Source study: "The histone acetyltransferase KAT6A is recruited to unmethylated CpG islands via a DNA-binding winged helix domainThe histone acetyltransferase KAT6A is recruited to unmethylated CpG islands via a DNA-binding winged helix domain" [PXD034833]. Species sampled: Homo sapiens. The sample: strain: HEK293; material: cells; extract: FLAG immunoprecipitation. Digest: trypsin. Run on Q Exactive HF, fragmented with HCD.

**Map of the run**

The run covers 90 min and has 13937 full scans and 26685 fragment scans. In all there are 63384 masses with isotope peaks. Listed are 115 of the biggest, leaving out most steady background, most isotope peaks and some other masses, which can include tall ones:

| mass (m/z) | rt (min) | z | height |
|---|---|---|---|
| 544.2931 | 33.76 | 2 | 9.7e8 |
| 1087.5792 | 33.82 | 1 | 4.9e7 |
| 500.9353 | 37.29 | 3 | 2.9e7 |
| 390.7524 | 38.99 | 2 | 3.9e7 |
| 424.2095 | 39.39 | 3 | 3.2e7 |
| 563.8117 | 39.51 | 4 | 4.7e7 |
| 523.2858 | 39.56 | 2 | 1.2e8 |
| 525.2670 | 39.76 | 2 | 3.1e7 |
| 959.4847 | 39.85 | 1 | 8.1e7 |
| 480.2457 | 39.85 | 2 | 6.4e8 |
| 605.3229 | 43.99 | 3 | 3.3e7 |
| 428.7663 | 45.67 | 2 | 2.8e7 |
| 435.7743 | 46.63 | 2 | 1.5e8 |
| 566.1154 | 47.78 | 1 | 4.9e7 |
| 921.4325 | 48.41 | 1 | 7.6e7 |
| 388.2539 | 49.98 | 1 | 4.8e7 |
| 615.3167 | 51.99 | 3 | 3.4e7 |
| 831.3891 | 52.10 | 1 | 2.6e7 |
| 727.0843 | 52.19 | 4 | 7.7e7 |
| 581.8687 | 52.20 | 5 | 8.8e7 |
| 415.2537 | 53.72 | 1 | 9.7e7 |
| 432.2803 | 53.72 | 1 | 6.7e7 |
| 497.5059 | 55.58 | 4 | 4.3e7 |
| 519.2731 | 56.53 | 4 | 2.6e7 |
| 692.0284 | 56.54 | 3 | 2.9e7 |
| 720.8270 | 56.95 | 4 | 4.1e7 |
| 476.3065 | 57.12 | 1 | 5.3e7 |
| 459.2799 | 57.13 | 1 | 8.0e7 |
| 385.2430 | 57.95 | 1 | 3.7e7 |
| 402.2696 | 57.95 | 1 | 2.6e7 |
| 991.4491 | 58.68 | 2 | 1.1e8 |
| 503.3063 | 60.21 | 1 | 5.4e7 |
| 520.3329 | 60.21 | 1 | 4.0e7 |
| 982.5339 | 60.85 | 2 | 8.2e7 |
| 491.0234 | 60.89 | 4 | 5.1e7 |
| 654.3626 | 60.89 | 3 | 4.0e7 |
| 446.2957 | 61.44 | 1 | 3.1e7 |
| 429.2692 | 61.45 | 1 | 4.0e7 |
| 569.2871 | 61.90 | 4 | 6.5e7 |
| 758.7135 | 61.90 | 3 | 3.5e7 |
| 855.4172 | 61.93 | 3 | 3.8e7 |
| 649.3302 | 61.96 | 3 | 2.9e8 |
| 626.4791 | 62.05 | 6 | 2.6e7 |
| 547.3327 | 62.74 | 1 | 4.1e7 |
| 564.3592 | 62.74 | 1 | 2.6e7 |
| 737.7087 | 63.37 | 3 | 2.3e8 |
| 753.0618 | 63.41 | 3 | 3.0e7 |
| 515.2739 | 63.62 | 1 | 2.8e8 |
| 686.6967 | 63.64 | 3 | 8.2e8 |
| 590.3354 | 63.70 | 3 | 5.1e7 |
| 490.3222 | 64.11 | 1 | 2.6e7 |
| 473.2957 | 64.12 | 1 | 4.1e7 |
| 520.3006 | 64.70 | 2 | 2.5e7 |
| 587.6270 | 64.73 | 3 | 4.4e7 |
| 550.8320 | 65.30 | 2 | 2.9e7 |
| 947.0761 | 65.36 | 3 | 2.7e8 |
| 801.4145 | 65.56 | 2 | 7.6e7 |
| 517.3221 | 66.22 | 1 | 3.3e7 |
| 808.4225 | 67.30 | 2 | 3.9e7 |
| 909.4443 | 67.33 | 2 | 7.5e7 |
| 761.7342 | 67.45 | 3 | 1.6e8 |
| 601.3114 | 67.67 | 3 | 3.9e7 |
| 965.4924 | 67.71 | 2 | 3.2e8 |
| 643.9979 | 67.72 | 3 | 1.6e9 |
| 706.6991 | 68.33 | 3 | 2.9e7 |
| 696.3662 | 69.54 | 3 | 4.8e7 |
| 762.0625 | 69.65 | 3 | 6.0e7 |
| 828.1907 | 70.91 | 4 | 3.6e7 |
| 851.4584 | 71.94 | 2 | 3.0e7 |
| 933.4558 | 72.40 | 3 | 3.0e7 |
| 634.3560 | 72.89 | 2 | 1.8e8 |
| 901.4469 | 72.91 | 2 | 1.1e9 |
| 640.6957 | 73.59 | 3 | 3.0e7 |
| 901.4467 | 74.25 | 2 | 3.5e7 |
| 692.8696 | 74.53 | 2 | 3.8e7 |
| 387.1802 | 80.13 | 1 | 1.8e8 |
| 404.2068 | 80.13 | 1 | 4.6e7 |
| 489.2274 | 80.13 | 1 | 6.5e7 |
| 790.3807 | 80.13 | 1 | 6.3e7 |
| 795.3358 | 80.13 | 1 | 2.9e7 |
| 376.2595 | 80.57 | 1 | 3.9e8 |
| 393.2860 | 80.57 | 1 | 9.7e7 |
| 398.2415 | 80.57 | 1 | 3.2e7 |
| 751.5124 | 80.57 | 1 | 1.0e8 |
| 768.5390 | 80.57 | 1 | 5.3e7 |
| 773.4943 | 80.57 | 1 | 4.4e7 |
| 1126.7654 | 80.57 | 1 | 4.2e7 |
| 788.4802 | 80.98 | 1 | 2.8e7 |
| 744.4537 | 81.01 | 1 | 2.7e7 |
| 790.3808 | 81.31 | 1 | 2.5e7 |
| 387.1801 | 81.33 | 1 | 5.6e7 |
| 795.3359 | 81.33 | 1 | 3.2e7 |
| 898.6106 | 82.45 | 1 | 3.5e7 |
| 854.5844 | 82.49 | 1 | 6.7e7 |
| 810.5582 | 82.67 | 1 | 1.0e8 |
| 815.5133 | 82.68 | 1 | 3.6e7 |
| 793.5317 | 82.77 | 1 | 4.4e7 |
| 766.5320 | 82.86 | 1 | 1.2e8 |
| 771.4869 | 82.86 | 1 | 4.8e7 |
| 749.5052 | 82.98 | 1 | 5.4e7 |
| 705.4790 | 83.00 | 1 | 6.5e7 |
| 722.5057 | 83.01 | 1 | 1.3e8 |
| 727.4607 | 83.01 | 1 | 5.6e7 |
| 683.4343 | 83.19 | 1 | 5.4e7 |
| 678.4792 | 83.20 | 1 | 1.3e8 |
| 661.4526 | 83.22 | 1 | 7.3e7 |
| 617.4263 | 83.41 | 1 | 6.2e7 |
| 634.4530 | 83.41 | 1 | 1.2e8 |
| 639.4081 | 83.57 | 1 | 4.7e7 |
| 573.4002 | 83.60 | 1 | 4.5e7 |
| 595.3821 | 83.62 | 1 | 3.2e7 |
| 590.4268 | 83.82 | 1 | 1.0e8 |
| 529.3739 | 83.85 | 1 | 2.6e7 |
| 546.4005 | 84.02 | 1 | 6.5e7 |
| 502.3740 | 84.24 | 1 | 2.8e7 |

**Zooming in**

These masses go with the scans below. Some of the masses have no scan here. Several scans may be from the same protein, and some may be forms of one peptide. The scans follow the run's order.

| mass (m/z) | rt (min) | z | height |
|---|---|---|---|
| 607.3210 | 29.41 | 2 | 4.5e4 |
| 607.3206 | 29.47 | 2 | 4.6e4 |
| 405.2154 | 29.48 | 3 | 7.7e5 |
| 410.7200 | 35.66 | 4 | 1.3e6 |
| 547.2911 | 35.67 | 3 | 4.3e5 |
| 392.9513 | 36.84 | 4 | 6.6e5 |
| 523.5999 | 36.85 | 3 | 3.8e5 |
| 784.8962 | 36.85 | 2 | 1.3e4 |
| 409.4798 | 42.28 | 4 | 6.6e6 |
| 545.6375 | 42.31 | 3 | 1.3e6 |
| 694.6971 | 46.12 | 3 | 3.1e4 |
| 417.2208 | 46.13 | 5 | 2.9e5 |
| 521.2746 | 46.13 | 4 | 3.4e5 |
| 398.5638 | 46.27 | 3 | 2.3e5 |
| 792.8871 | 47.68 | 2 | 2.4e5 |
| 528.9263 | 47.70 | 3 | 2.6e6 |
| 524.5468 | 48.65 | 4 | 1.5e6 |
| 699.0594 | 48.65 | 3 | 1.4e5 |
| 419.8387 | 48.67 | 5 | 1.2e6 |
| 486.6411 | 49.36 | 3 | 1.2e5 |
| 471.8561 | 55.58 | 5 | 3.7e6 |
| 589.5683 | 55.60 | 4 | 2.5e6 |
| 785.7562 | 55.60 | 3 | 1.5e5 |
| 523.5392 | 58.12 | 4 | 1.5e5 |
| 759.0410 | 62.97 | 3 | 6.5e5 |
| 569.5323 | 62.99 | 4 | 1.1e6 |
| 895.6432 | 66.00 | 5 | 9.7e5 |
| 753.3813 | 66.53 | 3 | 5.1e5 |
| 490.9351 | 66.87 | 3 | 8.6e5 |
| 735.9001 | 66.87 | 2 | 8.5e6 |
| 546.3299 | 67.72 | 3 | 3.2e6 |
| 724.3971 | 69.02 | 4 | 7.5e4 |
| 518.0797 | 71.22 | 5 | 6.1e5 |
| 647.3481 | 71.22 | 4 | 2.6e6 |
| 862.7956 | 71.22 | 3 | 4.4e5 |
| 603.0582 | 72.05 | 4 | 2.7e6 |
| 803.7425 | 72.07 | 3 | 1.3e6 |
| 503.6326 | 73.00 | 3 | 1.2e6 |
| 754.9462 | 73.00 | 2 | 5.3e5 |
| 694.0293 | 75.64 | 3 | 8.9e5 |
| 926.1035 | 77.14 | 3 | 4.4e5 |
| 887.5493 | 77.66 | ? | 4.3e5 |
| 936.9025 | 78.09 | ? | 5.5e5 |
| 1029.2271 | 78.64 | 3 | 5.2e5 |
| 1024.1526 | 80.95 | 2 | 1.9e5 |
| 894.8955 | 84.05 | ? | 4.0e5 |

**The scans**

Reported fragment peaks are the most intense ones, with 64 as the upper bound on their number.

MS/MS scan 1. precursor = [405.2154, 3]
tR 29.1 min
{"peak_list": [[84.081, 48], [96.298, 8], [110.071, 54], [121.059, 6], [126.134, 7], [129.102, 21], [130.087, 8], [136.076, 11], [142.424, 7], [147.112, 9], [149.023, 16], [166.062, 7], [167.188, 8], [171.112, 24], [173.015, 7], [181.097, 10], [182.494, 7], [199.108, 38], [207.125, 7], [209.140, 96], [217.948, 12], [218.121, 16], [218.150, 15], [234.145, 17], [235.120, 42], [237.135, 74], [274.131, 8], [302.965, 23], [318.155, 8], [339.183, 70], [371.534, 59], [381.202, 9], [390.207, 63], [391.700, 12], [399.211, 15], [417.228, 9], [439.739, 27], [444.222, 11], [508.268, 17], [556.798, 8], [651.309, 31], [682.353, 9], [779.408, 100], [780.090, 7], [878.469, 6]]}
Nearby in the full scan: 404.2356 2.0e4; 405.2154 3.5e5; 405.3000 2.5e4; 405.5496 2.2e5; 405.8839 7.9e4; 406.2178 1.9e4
Proposed peptide: TPHVPYRESK (0.99)
Protein: Kinesin-like protein KIF11 (KIF11, P52732)
Marked peaks: 779.408 y_6; 209.140 HV-CO internal; 237.135 HV internal; 339.183 y_8+++; 390.207 y_6++; 371.534 y_9+++; 110.071 H immonium; 84.081 K-NH3 immonium; 235.120 PH internal; 199.108 b_2; 439.739 y_7++; 171.112 a_2; 129.102 y_1-H2O; 508.268 y_8++; 234.145 y_2; 218.121 b_4++; 399.211 precursor-H2O+++; 136.076 Y immonium; 181.097 b_2-H2O; 147.112 y_1; 682.353 y_5; 417.228 b_4-H2O; 381.202 y_6-H2O++; 556.798 y_9++; 130.087 y_1-NH3; 318.155 b_3-H2O; 207.125 PH-CO internal; 878.469 y_7

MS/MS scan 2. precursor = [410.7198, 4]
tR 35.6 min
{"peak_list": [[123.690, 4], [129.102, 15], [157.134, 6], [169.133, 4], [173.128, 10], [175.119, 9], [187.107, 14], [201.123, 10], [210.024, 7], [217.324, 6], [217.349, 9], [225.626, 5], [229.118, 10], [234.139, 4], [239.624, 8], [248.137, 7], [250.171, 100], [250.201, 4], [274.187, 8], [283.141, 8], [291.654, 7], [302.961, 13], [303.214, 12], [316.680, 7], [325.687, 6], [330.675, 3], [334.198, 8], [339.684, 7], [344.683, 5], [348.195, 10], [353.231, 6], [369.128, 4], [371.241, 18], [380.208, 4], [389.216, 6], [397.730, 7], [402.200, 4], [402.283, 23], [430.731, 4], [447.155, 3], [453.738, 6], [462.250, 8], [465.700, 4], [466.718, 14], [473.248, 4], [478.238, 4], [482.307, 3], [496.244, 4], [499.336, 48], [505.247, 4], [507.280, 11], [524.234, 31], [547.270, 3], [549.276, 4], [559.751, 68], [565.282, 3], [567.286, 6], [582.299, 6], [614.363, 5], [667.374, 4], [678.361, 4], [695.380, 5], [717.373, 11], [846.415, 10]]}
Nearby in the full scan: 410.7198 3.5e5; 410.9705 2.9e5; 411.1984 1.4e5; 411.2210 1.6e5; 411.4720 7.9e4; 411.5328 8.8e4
Proposed peptide: KASAHSIVECDPVRK (0.99)
Protein: Kinesin-like protein KIF11 (KIF11, P52732)
Marked peaks: 250.171 y_4++; 499.336 y_4; 402.283 y_3; 129.102 y_1-H2O; 303.214 y_2; 717.373 y_6; 846.415 y_7; 201.123 SI internal; 348.195 b_7++; 173.128 SI-CO internal; 229.118 VE internal; 239.624 b_5-NH3++; 462.250 b_9++; 283.141 b_6-NH3++; 339.684 b_7-NH3++; 397.730 b_8++; 291.654 b_6++; 248.137 b_5++; 582.299 b_6; 389.216 b_8-NH3++; 453.738 b_9-NH3++; 353.231 PVR internal; 695.380 b_7; 614.363 y_5; 678.361 b_7-NH3; 473.248 y_8++; 505.247 b_10-NH3++; 478.238 b_5-NH3; 447.155 VECD internal; 482.307 y_4-NH3

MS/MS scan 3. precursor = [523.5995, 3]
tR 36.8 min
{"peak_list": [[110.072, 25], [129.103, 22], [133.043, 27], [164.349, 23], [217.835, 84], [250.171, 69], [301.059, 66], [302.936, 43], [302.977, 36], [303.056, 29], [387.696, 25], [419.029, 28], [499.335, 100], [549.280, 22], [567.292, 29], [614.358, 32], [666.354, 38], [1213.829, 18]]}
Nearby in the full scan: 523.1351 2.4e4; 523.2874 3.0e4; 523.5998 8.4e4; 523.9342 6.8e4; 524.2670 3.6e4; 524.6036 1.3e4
Relative to scan 2, this peptide measures about 71.07 Da lighter. The peaks in common include that scan's y_4, y_4++ and y_5.
Proposed peptide: ASAHSIVEC[Carbamidomethyl]DPVRK (0.90)
Protein: Kinesin-like protein KIF11 (KIF11, P52732)
Marked peaks: 499.335 y_4; 250.171 y_4++; 666.354 b_7; 614.358 y_5; 567.292 b_6; 133.043 C(cam) immonium; 110.072 H immonium; 387.696 y_6++; 129.103 y_1-H2O; 549.280 b_6-H2O

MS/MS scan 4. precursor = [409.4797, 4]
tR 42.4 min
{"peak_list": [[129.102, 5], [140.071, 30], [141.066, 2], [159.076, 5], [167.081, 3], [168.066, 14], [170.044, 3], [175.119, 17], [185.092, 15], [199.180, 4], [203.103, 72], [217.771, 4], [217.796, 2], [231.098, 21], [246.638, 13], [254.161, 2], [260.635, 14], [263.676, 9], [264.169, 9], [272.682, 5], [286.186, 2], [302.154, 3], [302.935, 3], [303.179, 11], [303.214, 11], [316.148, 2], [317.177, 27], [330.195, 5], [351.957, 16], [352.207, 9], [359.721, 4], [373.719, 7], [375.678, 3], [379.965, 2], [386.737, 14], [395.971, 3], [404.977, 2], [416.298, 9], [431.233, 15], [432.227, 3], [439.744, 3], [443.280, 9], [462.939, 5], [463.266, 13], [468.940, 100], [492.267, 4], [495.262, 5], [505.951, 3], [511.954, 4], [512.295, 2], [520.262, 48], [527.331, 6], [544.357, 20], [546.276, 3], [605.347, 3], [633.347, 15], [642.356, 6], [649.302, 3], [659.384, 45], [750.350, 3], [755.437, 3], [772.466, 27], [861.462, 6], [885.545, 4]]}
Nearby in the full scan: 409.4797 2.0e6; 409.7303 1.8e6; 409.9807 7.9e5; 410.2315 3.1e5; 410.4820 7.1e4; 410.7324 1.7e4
Proposed peptide: TEPREHLLDQLKR (0.99)
Protein: Kinesin-like protein KIF11 (KIF11, P52732)
Marked peaks: 468.940 y_11+++; 203.103 a_2; 520.262 PREH internal; 659.384 y_5; 772.466 y_6; 231.098 b_2; 544.357 y_4; 175.119 y_1; 351.957 y_11++++; 633.347 PREHL internal; 386.737 y_6++; 303.214 y_2; 264.169 y_4-NH3++; 416.298 y_3; 443.280 y_7++; 352.207 y_11++++ iso1; 642.356 y_5-NH3; 527.331 y_4-NH3; 272.682 y_4++; 330.195 y_5++; 885.545 y_7; 511.954 y_12+++; 750.350 b_6; 546.276 b_9++; 432.227 b_7++; 375.678 b_6++; 755.437 y_6-NH3; 286.186 y_2-NH3; 404.977 precursor-H2O++++; 254.161 PR internal

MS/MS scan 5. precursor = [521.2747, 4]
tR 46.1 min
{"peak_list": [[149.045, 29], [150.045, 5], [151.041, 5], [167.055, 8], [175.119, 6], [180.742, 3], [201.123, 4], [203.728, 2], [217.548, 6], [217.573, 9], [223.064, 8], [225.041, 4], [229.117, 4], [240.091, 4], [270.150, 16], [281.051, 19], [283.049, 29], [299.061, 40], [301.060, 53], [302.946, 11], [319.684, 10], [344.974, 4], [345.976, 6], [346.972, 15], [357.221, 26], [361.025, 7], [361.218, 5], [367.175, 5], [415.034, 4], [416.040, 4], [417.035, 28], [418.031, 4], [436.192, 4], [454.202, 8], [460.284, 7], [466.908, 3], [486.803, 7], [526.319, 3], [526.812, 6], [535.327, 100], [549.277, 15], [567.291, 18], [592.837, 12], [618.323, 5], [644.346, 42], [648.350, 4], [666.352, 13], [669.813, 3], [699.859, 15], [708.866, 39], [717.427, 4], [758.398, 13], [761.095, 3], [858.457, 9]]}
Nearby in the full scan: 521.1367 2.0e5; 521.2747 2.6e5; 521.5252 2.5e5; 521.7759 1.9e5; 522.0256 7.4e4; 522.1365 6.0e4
Against scan 3, this peptide measures about 513.29 Da heavier. Recurring here: that scan's b_6 and b_7. Shifted by that mass, divided by the ion's charge: scan 3's y_6++ to 644.346 (y_11++ here).
Proposed peptide: ASAHSIVECDPVRKEVSVR (0.99)
Protein: Kinesin-like protein KIF11 (KIF11, P52732)
Marked peaks: 535.327 y_9++; 644.346 y_11++; 708.866 y_12++; 357.221 y_9+++; 567.291 b_6; 699.859 y_12-H2O++; 549.277 b_6-H2O; 666.352 b_7; 758.398 y_13++; 592.837 y_10++; 858.457 y_15++; 454.202 b_5; 486.803 y_8++; 460.284 y_4; 526.812 y_9-NH3++; 175.119 y_1; 367.175 b_4; 618.323 y_16+++; 361.218 y_3; 436.192 b_5-H2O; 648.350 b_7-H2O; 201.123 SI internal; 717.427 y_6; 229.117 VE internal; 526.319 y_9-H2O++

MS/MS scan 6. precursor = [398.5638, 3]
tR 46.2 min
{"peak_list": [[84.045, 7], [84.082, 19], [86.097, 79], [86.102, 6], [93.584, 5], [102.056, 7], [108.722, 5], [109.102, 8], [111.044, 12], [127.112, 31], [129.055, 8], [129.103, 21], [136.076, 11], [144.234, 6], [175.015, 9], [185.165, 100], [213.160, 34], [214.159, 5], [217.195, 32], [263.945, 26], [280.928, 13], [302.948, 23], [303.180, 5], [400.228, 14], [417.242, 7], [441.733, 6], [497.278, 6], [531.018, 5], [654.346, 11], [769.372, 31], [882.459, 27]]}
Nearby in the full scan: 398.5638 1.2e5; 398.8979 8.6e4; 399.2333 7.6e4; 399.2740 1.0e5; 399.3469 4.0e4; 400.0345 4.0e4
Proposed peptide: VLVLDTDYKK (0.90)
Protein: Beta-lactoglobulin (LGB, P02754, Bos taurus), a common contaminant
Marked peaks: 185.165 a_2; 86.097 L/I immonium; 213.160 b_2; 769.372 y_6; 882.459 y_7; 129.103 y_1-H2O; 84.082 K-NH3 immonium; 136.076 Y immonium; 654.346 y_5; 441.733 y_7++

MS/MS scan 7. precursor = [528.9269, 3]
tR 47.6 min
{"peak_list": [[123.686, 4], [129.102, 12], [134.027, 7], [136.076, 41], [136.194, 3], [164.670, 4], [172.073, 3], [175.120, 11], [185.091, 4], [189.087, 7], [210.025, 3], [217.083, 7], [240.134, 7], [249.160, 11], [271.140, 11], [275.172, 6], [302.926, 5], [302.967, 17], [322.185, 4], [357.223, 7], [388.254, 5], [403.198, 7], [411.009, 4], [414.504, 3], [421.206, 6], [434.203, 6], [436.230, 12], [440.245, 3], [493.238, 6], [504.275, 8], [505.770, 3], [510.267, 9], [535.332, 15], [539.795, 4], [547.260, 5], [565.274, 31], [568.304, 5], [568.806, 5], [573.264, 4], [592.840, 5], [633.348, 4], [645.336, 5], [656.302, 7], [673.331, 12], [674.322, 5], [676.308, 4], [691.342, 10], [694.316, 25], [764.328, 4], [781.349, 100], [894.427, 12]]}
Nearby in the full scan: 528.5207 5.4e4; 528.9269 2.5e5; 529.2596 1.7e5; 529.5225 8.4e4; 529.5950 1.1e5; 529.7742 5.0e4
Proposed peptide: EKNGVYISEENFR (0.99)
Protein: Kinesin-like protein KIF11 (KIF11, P52732)
Marked peaks: 781.349 y_6; 136.076 Y immonium; 565.274 y_4; 694.316 y_5; 436.230 y_3; 894.427 y_7; 673.331 b_6-H2O; 175.120 y_1; 271.140 NGV internal; 691.342 b_6; 510.267 b_5-H2O; 189.087 SE-CO internal; 217.083 SE internal; 240.134 b_2-H2O; 434.203 NGVY internal; 674.322 b_6-NH3; 547.260 y_4-H2O; 764.328 y_6-NH3; 322.185 y_2; 676.308 y_5-H2O; 172.073 NG internal

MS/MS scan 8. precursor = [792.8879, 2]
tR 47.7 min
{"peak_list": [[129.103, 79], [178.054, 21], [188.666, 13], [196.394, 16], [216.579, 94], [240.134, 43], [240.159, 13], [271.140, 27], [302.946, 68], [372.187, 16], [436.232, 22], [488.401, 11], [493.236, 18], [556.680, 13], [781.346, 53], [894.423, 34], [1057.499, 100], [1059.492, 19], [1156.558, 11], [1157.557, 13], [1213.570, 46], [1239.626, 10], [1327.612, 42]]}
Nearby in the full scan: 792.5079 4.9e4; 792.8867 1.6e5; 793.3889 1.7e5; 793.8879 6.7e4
The same neutral mass as scan 7, in a different charge state and at about the same time. Shared peaks include scan 7's y_3, y_6 and y_7.
Proposed peptide: EKNGVYISEENFR (0.99)
Protein: Kinesin-like protein KIF11 (KIF11, P52732)
Marked peaks: 1057.499 y_8; 781.346 y_6; 1213.570 y_10; 240.134 b_2-H2O; 1327.612 y_11; 894.423 y_7; 271.140 NGV internal; 436.232 y_3; 372.187 b_3; 1157.557 y_9 iso1; 1156.558 y_9

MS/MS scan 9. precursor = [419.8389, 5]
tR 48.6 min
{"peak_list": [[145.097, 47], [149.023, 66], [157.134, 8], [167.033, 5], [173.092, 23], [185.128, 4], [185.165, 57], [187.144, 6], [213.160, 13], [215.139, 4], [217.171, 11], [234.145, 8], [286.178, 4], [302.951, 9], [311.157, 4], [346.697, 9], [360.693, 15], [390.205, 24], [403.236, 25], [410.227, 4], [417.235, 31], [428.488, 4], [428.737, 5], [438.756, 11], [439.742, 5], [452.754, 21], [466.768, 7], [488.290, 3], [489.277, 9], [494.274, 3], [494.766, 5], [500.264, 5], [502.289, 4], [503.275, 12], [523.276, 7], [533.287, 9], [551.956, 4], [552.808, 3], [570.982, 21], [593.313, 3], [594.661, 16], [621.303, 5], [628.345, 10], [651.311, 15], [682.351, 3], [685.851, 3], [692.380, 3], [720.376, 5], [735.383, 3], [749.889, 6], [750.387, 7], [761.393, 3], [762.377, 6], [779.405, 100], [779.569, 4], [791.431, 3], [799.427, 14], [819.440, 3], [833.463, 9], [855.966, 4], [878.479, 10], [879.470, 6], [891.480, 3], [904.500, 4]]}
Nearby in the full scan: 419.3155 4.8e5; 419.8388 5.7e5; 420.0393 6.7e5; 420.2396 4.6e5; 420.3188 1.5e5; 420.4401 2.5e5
Against scan 1, the neutral mass is about 881.53 Da heavier. Recurring here: scan 1's y_2, y_5, y_6, y_6++, y_7 and y_7++.
Proposed peptide: VITALVERTPHVPYRESK (0.99)
Protein: Kinesin-like protein KIF11 (KIF11, P52732)
Marked peaks: 779.405 y_6; 185.165 a_2; 390.205 y_6++; 173.092 y_3-H2O++; 570.982 y_14+++; 594.661 y_15+++; 799.427 y_13++; 213.160 b_2; 878.479 y_7; 628.345 y_16+++; 533.287 y_13+++; 157.134 AL-CO internal; 234.145 y_2; 750.387 y_12++ iso1; 749.889 y_12++; 762.377 y_6-NH3; 187.144 IT-CO internal; 500.264 y_12+++; 439.742 y_7++; 286.178 ITA internal; 855.966 y_14++; 215.139 IT internal; 185.128 AL internal; 761.393 y_6-H2O; 682.351 y_5; 891.480 y_15++

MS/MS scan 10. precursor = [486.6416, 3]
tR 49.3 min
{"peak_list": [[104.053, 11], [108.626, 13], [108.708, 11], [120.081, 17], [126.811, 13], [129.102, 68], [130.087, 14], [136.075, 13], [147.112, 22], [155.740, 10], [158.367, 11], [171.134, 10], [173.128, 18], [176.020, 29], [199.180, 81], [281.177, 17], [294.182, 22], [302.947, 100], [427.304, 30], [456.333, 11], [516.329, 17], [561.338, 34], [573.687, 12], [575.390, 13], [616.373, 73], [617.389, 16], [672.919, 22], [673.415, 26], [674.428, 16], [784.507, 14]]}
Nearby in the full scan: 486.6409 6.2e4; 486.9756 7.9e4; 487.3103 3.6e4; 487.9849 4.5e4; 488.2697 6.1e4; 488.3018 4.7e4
Proposed peptide: IIAEKTKIPAVFK (0.99)
Protein: Beta-lactoglobulin (LGB, P02754, Bos taurus), a common contaminant
Marked peaks: 199.180 a_2; 616.373 y_11++; 129.102 y_1-H2O; 561.338 y_5; 673.415 y_12++ iso1; 294.182 y_2; 672.919 y_12++; 147.112 y_1; 120.081 F immonium; 516.329 y_9++; 281.177 y_5++; 674.428 y_6; 130.087 y_1-NH3; 784.507 b_7

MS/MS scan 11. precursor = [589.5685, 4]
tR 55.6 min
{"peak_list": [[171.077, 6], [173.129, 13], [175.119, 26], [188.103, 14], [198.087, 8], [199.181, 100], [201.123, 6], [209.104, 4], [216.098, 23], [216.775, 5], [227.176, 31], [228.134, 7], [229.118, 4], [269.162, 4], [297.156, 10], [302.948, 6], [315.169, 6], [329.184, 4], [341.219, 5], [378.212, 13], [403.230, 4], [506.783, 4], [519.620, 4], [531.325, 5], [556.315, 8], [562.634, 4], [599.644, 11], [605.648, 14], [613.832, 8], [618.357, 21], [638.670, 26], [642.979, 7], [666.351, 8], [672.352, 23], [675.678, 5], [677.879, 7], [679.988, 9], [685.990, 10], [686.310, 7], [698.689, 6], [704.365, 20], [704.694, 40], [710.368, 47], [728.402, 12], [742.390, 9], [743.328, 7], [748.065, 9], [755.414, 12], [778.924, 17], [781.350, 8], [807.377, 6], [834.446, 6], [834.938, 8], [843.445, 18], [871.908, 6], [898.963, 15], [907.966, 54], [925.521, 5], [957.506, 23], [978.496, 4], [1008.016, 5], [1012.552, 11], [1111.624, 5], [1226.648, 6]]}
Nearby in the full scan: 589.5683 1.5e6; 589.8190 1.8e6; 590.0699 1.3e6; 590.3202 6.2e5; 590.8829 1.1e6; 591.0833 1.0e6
Proposed peptide: LLNTVEETTKDVSGLHSKLDR (0.99)
Protein: Kinesin-like protein KIF11 (KIF11, P52732)
Marked peaks: 199.181 a_2; 907.966 y_16++; 710.368 y_19+++; 227.176 b_2; 638.670 y_17+++; 175.119 y_1; 672.352 b_12++; 957.506 y_17++; 216.098 NT internal; 618.357 y_5; 843.445 y_15++; 778.924 y_14++; 898.963 y_16-H2O++; 605.648 y_16+++; 188.103 NT-CO internal; 378.212 y_6++; 173.129 TV-CO internal; 755.414 y_6; 728.402 y_13++; 1012.552 y_9; 297.156 NTV-H2O internal; 748.065 y_20+++; 556.315 y_10++; 613.832 y_11++; 834.938 y_15-NH3++; 198.087 NT-H2O internal; 677.879 y_12++; 228.134 LN internal; 834.446 y_15-H2O++; 1226.648 y_11; 201.123 TV internal; 315.169 NTV internal; 531.325 y_4; 341.219 b_3; 1008.016 y_18++; 925.521 y_8; 1111.624 y_10; 506.783 y_9++; 329.184 LNT internal; 229.118 VE internal; 519.620 y_14+++; 403.230 y_3; 562.634 y_15+++

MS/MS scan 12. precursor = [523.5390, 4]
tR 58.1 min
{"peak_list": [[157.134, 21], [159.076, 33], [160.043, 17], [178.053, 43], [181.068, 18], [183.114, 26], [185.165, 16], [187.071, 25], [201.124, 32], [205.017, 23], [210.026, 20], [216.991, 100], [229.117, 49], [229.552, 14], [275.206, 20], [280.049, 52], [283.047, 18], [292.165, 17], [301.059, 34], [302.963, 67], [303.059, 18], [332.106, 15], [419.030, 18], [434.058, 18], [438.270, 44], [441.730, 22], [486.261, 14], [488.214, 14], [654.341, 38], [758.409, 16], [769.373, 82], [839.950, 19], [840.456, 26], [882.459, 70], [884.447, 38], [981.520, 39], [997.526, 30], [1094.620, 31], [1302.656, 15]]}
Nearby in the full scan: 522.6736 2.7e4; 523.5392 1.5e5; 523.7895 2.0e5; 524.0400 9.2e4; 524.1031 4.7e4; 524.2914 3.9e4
Against scan 6, the neutral mass is about 897.46 Da heavier. Shared peaks include scan 6's y_5, y_6, y_7 and y_7++.
Proposed peptide: IDALNENKVLVLDTDYKK (0.99)
Protein: Beta-lactoglobulin (LGB, P02754, Bos taurus), a common contaminant
Marked peaks: 769.373 y_6; 882.459 y_7; 229.117 b_2; 438.270 y_3; 981.520 y_8; 654.341 y_5; 201.124 a_2; 997.526 b_9; 840.456 y_14++ iso1; 441.730 y_7++; 275.206 y_2; 839.950 y_14++; 332.106 DTD internal

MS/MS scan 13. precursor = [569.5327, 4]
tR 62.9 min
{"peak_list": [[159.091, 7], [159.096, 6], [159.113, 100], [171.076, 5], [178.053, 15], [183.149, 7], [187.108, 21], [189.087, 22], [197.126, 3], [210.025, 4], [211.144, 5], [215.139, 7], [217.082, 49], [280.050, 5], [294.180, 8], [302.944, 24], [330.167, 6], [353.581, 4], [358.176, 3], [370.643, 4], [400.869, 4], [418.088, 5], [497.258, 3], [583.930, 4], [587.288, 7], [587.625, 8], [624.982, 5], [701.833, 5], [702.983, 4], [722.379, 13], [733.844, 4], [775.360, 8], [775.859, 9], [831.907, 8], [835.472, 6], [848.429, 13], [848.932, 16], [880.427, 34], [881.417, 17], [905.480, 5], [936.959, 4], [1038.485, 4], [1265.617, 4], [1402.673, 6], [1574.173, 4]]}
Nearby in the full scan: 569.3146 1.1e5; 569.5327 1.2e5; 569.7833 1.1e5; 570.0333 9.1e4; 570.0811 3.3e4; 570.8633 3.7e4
Proposed peptide: SVSELPIM[Oxidation]HQ[Deamidated]DWLNGKEFK (0.95)
Marked peaks: 159.113 a_2; 217.082 SE internal; 880.427 y_14++; 189.087 SE-CO internal; 187.108 b_2; 848.932 y_14-CH4SO++ iso1; 848.429 y_14-CH4SO++; 722.379 y_6; 775.859 y_12++ iso1; 587.625 y_14+++ iso1; 775.360 y_12++; 294.180 y_2; 831.907 y_13++; 159.091 W immonium; 183.149 LP-CO internal; 587.288 y_14+++; 835.472 y_7; 330.167 SEL internal; 1402.673 y_11; 624.982 y_15+++; 211.144 LP internal; 701.833 y_11++; 936.959 y_15++; 1265.617 y_10; 358.176 PIM[Oxidation] internal

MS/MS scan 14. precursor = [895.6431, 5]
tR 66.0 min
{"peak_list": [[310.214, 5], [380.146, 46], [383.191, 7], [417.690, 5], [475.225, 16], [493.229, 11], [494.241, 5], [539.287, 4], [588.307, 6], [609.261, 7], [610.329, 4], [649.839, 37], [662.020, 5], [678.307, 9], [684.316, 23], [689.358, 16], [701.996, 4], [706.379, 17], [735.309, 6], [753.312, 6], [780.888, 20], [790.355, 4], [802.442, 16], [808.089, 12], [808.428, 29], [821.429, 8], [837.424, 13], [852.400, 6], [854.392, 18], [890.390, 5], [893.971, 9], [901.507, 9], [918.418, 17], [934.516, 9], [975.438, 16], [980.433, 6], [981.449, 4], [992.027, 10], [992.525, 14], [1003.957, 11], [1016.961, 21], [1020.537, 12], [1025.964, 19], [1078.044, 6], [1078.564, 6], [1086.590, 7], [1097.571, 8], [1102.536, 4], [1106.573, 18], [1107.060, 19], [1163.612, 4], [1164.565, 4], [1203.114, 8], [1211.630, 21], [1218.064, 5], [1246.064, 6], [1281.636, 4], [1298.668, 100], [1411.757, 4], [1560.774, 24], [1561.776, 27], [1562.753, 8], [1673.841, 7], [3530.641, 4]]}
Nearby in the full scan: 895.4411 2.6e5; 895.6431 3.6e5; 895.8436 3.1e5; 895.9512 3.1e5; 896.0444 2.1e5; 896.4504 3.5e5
Proposed peptide: unknown

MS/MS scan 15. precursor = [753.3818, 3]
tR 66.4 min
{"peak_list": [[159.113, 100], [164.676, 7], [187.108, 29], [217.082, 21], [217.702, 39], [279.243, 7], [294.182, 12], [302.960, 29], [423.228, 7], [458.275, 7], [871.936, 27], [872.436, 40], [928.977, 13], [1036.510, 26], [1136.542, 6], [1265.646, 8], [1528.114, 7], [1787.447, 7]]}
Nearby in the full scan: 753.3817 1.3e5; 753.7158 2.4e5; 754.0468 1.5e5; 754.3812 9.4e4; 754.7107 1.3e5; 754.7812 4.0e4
Relative to scan 13, the neutral mass is about 16.98 Da lighter. Recurring here: that scan's b_2 and y_2. Shifted by that mass, divided by the ion's charge: that scan's y_14++ to 871.936.
Proposed peptide: SVSELPIMHQDWLNGKEFK (0.60)
Marked peaks: 159.113 a_2; 872.436 y_14++ iso1; 187.108 b_2; 871.936 y_14++; 1036.510 y_17++; 217.082 SE internal; 294.182 y_2; 423.228 y_3

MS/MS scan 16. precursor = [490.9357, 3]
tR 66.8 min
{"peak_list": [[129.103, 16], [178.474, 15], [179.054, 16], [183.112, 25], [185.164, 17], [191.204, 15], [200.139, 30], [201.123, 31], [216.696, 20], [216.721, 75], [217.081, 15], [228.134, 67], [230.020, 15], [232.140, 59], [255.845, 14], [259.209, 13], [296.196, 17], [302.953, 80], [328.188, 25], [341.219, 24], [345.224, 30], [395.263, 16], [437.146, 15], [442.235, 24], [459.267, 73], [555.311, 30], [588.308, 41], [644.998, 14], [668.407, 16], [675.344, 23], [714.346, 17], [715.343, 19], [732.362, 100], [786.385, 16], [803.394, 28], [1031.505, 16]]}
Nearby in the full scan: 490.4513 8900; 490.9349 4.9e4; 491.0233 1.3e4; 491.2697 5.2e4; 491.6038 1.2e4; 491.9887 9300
Proposed peptide: LNLVDLAGSENIGR (0.99)
Protein: Kinesin-like protein KIF11 (KIF11, P52732)
Marked peaks: 732.362 y_7; 459.267 y_4; 228.134 b_2; 232.140 y_2; 588.308 y_5; 345.224 y_3; 555.311 b_5; 200.139 a_2; 803.394 y_8; 328.188 LVD internal; 341.219 b_3; 442.235 y_4-NH3; 675.344 y_6; 715.343 y_7-NH3; 714.346 y_7-H2O; 1031.505 y_10; 668.407 b_6; 786.385 y_8-NH3; 217.081 SE internal

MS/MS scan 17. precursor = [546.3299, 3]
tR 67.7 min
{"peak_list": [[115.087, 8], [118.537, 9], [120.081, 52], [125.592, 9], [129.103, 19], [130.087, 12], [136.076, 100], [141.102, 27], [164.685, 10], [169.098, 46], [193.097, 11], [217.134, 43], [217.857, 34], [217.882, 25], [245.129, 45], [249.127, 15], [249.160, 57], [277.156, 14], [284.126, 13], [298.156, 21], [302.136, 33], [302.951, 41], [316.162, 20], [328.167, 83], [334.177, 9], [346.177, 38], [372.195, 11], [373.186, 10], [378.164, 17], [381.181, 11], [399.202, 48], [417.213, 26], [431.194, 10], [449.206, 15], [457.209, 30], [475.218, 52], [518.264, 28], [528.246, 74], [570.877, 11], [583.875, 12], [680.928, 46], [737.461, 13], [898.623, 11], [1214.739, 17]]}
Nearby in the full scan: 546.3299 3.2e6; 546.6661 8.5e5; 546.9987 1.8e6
Proposed peptide: YLGYLEQLLRLKK (0.90)
Protein: Alpha-S1-casein (CSN1S1, P02662, Bos taurus), a common contaminant
Marked peaks: 136.076 Y immonium; 249.160 a_2; 680.928 y_11++; 316.162 b_3-H2O; 129.103 y_1-H2O; 277.156 b_2; 737.461 y_12++; 130.087 y_1-NH3; 570.877 y_9++; 898.623 y_7; 334.177 b_3

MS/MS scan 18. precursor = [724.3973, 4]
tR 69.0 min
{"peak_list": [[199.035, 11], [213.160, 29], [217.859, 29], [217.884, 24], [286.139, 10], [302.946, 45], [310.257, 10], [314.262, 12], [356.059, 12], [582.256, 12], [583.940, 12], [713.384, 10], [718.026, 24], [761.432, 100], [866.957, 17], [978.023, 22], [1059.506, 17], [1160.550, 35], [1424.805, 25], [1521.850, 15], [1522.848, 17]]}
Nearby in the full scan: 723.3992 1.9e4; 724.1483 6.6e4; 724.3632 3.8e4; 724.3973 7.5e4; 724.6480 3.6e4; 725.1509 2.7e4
Proposed peptide: VISTTDAERQAVTPPGLQEAINDLVKK isolated at M+1 (0.60)
Protein: Phosphoacetylglucosamine mutase (PGM3, O95394), if the peptide is right
Marked peaks: 761.432 y_14++; 213.160 b_2; 1424.805 y_13; 1522.848 y_14 iso1; 1521.850 y_14

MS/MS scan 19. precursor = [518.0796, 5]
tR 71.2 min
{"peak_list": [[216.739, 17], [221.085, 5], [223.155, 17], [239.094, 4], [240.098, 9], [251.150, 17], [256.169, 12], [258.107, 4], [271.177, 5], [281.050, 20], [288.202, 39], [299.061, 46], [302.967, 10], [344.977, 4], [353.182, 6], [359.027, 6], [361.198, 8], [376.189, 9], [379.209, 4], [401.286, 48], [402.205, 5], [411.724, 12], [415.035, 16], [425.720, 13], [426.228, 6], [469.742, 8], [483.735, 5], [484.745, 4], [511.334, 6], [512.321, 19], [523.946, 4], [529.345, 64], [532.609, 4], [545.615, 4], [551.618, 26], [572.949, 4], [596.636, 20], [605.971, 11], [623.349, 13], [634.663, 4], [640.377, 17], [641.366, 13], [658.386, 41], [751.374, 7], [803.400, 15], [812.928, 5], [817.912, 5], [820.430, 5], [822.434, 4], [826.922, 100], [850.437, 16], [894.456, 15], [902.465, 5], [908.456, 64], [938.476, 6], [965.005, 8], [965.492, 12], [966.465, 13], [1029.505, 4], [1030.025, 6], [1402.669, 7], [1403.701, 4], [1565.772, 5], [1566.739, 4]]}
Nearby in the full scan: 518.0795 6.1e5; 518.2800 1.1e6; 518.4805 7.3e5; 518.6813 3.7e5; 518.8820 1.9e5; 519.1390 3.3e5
Proposed peptide: HIQKEDVPSERYLGYLEQLLR (0.99)
Protein: Alpha-S1-casein (CSN1S1, P02662, Bos taurus), a common contaminant
Marked peaks: 826.922 b_14++; 529.345 y_4; 908.456 b_15++; 401.286 y_3; 658.386 y_5; 288.202 y_2; 551.618 b_14+++; 512.321 y_4-NH3; 251.150 b_2; 640.377 y_5-H2O; 223.155 a_2; 850.437 b_7; 641.366 y_5-NH3; 425.720 b_7++; 605.971 b_15+++; 240.098 EQ-H2O internal; 376.189 b_6++; 965.005 b_16++; 361.198 b_3-H2O; 751.374 b_6; 511.334 y_4-H2O; 271.177 y_2-NH3; 817.912 b_14-H2O++; 532.609 b_13+++; 379.209 b_3; 1029.505 b_17++; 258.107 EQ internal

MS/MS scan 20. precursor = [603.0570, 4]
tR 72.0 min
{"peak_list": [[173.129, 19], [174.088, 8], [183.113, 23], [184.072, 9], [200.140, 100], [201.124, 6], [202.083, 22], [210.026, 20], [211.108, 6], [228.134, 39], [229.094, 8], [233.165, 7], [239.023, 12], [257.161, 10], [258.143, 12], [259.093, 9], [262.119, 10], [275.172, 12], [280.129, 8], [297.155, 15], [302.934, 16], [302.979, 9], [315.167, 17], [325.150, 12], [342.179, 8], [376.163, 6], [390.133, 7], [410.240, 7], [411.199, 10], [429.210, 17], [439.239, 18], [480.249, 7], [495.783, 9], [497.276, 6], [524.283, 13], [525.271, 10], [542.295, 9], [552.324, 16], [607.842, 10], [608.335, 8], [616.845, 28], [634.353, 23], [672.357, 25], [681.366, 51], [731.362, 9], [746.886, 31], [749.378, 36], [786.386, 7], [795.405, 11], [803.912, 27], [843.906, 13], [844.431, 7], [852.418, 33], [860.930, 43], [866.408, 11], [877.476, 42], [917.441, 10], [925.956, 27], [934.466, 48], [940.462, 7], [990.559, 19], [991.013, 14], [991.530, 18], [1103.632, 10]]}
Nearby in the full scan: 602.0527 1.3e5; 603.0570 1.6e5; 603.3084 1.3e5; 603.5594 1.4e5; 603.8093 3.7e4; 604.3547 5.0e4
Proposed peptide: NLNSLFNNMEELIKDGSSKQK (0.99)
Protein: Kinesin-like protein KIF11 (KIF11, P52732)
Marked peaks: 200.140 a_2; 681.366 y_12++; 934.466 y_16++; 860.930 y_15++; 877.476 y_8; 228.134 b_2; 749.378 y_7; 852.418 y_15-NH3++; 746.886 y_13++; 616.845 y_11++; 803.912 y_14++; 925.956 y_16-NH3++; 672.357 y_12-H2O++; 634.353 y_6; 183.113 SL-H2O internal; 202.083 NS internal; 990.559 y_9; 173.129 SL-CO internal; 439.239 y_8++; 429.210 b_4; 315.167 LNS internal; 552.324 y_10++; 297.155 LNS-H2O internal; 991.013 y_17++; 524.283 b_5-H2O; 275.172 y_2; 325.150 b_3-NH3; 258.143 y_2-NH3; 795.405 y_14-NH3++; 262.119 FN internal; 257.161 y_2-H2O; 411.199 b_4-H2O; 1103.632 y_10; 917.441 b_8; 525.271 b_5-NH3; 607.842 y_11-H2O++; 259.093 EE internal; 542.295 b_5; 184.072 NS-H2O internal; 495.783 y_9++; 731.362 y_7-H2O; 342.179 b_3; 174.088 NS-CO internal; 229.094 NN internal; 608.335 y_11-NH3++; 786.386 b_7-NH3; 390.133 MEE internal; 201.124 SL internal; 211.108 b_2-NH3; 376.163 FNN internal

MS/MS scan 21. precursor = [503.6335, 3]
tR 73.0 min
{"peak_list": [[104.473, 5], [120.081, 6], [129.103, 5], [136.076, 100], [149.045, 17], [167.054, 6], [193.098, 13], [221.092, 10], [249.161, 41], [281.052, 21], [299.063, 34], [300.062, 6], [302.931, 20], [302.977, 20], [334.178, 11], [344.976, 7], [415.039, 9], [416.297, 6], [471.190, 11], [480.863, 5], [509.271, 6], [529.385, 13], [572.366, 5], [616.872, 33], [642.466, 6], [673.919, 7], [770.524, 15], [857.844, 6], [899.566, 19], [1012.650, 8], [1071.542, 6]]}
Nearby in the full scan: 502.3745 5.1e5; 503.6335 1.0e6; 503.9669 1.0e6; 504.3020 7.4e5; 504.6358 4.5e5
Compared with scan 17, the neutral mass is about 128.09 Da lighter. Shared peaks include scan 17's b_3. Moved by the same mass, divided by the ion's charge: that scan's y_7 to 770.524 (y_6 here), y_11++ to 616.872 (y_10++ here).
Proposed peptide: YLGYLEQLLRLK (0.99)
Protein: Alpha-S1-casein (CSN1S1, P02662, Bos taurus), a common contaminant
Marked peaks: 136.076 Y immonium; 249.161 a_2; 616.872 y_10++; 899.566 y_7; 770.524 y_6; 193.098 GY-CO internal; 529.385 y_4; 334.178 b_3; 221.092 GY internal; 1012.650 y_8; 642.466 y_5; 416.297 y_3; 129.103 y_1-H2O

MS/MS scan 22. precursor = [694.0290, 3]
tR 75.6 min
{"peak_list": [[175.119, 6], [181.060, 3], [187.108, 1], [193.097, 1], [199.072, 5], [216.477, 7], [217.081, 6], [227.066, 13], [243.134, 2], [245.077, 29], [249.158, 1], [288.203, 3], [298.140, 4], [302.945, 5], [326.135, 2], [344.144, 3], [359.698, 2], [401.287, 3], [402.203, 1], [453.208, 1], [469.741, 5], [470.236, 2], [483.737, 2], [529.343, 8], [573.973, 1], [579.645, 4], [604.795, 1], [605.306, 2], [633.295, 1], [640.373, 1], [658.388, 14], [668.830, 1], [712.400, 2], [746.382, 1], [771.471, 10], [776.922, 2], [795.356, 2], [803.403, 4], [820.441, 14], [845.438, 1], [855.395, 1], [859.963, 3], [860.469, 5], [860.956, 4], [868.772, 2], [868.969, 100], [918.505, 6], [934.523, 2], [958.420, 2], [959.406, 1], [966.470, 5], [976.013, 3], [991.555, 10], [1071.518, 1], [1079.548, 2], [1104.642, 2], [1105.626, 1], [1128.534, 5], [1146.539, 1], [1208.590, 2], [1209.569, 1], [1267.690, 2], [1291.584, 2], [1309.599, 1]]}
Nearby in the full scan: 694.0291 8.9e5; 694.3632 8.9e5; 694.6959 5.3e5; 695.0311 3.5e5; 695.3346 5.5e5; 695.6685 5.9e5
Against scan 19, the neutral mass is about 506.30 Da lighter. Recurring here: scan 19's y_2, y_3, y_4 and y_5. Moved by the same mass: that scan's b_6 to 245.077 (b_2 here), b_7 to 344.144 (b_3 here).
Proposed peptide: EDVPSERYLGYLEQLLR (0.99)
Protein: Alpha-S1-casein (CSN1S1, P02662, Bos taurus), a common contaminant
Marked peaks: 868.969 y_14++; 245.077 b_2; 658.388 y_5; 820.441 y_13++; 227.066 b_2-H2O; 771.471 y_6; 991.555 y_8; 529.343 y_4; 175.119 y_1; 217.081 a_2; 918.505 y_15++; 1128.534 b_10-H2O; 860.469 y_14-H2O++ iso1; 579.645 y_14+++; 976.013 y_16++; 859.963 y_14-H2O++; 288.203 y_2; 401.287 y_3; 344.144 b_3; 1291.584 b_11-H2O; 776.922 y_12++; 934.523 y_7; 1104.642 y_9; 795.356 b_7-H2O; 1267.690 y_10; 712.400 y_11++; 470.236 PSER internal; 958.420 b_8-H2O; 243.134 LE internal; 326.135 b_3-H2O; 746.382 PSERYL internal; 633.295 PSERY internal; 1146.539 b_10; 1309.599 b_11; 1071.518 b_9-H2O; 959.406 b_8-NH3; 640.373 y_5-H2O

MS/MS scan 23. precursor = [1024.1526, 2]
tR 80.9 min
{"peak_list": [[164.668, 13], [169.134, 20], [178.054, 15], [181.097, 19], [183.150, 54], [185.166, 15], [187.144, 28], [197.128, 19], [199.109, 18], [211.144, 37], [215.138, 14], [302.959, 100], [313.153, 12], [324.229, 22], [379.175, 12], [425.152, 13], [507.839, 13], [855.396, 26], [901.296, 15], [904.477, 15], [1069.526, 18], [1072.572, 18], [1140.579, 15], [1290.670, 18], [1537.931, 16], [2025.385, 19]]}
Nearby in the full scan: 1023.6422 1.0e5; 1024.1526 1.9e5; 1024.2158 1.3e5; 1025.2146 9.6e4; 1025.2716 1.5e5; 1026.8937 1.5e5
Proposed peptide: none found

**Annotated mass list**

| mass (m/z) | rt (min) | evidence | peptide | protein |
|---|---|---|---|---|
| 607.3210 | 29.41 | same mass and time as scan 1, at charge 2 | TPHVPYRESK | KIF11 |
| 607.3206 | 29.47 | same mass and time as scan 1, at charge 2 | TPHVPYRESK | KIF11 |
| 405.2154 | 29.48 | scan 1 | TPHVPYRESK | KIF11 |
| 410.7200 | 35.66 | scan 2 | KASAHSIVECDPVRK | KIF11 |
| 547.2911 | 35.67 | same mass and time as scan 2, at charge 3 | KASAHSIVECDPVRK | KIF11 |
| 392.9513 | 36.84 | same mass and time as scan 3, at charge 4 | ASAHSIVEC[Carbamidomethyl]DPVRK | KIF11 |
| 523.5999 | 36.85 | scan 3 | ASAHSIVEC[Carbamidomethyl]DPVRK | KIF11 |
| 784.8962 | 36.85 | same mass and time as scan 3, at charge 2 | ASAHSIVEC[Carbamidomethyl]DPVRK | KIF11 |
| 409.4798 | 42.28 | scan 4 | TEPREHLLDQLKR | KIF11 |
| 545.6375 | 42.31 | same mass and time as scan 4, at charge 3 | TEPREHLLDQLKR | KIF11 |
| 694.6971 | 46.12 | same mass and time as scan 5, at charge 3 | ASAHSIVECDPVRKEVSVR | KIF11 |
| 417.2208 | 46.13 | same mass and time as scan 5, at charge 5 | ASAHSIVECDPVRKEVSVR | KIF11 |
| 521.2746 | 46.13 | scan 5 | ASAHSIVECDPVRKEVSVR | KIF11 |
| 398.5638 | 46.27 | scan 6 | VLVLDTDYKK | LGB of Bos taurus, a contaminant |
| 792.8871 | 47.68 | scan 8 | EKNGVYISEENFR | KIF11 |
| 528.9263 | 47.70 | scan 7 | EKNGVYISEENFR | KIF11 |
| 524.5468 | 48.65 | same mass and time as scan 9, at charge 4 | VITALVERTPHVPYRESK | KIF11 |
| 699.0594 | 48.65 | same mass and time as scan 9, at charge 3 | VITALVERTPHVPYRESK | KIF11 |
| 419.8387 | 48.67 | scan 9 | VITALVERTPHVPYRESK | KIF11 |
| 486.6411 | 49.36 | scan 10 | IIAEKTKIPAVFK | LGB of Bos taurus, a contaminant |
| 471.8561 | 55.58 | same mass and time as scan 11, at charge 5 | LLNTVEETTKDVSGLHSKLDR | KIF11 |
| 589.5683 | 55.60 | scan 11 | LLNTVEETTKDVSGLHSKLDR | KIF11 |
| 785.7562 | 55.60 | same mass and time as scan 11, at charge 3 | LLNTVEETTKDVSGLHSKLDR | KIF11 |
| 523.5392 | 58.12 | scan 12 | IDALNENKVLVLDTDYKK | LGB of Bos taurus, a contaminant |
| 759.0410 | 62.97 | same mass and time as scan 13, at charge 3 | SVSELPIM[Oxidation]HQ[Deamidated]DWLNGKEFK | - |
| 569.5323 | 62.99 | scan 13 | SVSELPIM[Oxidation]HQ[Deamidated]DWLNGKEFK | - |
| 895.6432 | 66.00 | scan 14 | unknown | - |
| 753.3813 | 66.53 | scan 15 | SVSELPIMHQDWLNGKEFK (uncertain) | - |
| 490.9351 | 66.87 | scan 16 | LNLVDLAGSENIGR | KIF11 |
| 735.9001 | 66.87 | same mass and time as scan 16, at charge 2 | LNLVDLAGSENIGR | KIF11 |
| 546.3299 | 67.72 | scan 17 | YLGYLEQLLRLKK | CSN1S1 of Bos taurus, a contaminant |
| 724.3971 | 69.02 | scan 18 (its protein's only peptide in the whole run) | VISTTDAERQAVTPPGLQEAINDLVKK isolated at M+1 (uncertain) | PGM3, if the peptide is right (rests on one peptide) |
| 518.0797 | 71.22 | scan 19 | HIQKEDVPSERYLGYLEQLLR | CSN1S1 of Bos taurus, a contaminant |
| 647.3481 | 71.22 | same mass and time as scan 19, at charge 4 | HIQKEDVPSERYLGYLEQLLR | CSN1S1 of Bos taurus, a contaminant |
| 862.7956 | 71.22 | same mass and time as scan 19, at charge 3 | HIQKEDVPSERYLGYLEQLLR | CSN1S1 of Bos taurus, a contaminant |
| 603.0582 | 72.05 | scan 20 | NLNSLFNNMEELIKDGSSKQK | KIF11 |
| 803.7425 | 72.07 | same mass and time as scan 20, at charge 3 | NLNSLFNNMEELIKDGSSKQK | KIF11 |
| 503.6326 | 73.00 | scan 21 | YLGYLEQLLRLK | CSN1S1 of Bos taurus, a contaminant |
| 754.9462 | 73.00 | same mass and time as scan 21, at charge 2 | YLGYLEQLLRLK | CSN1S1 of Bos taurus, a contaminant |
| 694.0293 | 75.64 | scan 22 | EDVPSERYLGYLEQLLR | CSN1S1 of Bos taurus, a contaminant |
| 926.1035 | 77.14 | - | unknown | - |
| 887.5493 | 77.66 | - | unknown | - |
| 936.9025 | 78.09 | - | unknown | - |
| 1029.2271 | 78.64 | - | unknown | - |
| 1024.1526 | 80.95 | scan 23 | unknown | - |
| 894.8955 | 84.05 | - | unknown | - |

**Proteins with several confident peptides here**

- Scans 1, 2, 3, 4, 5, 7, 8, 9, 11, 16 and 20: 10 peptides of Kinesin-like protein KIF11 (KIF11, P52732). These scans cover residues 34-53, 261-274, 298-315, 394-406, 499-519, 537-557 and 941-953 of its 1056 residues.
- Scans 6, 10 and 12: 3 peptides of Beta-lactoglobulin (LGB, P02754, Bos taurus), a common contaminant. These scans cover residues 87-117 of its 178 residues.
- Scans 17, 19, 21 and 22: 4 peptides of Alpha-S1-casein (CSN1S1, P02662, Bos taurus), a common contaminant. These scans cover residues 95-118 of its 214 residues.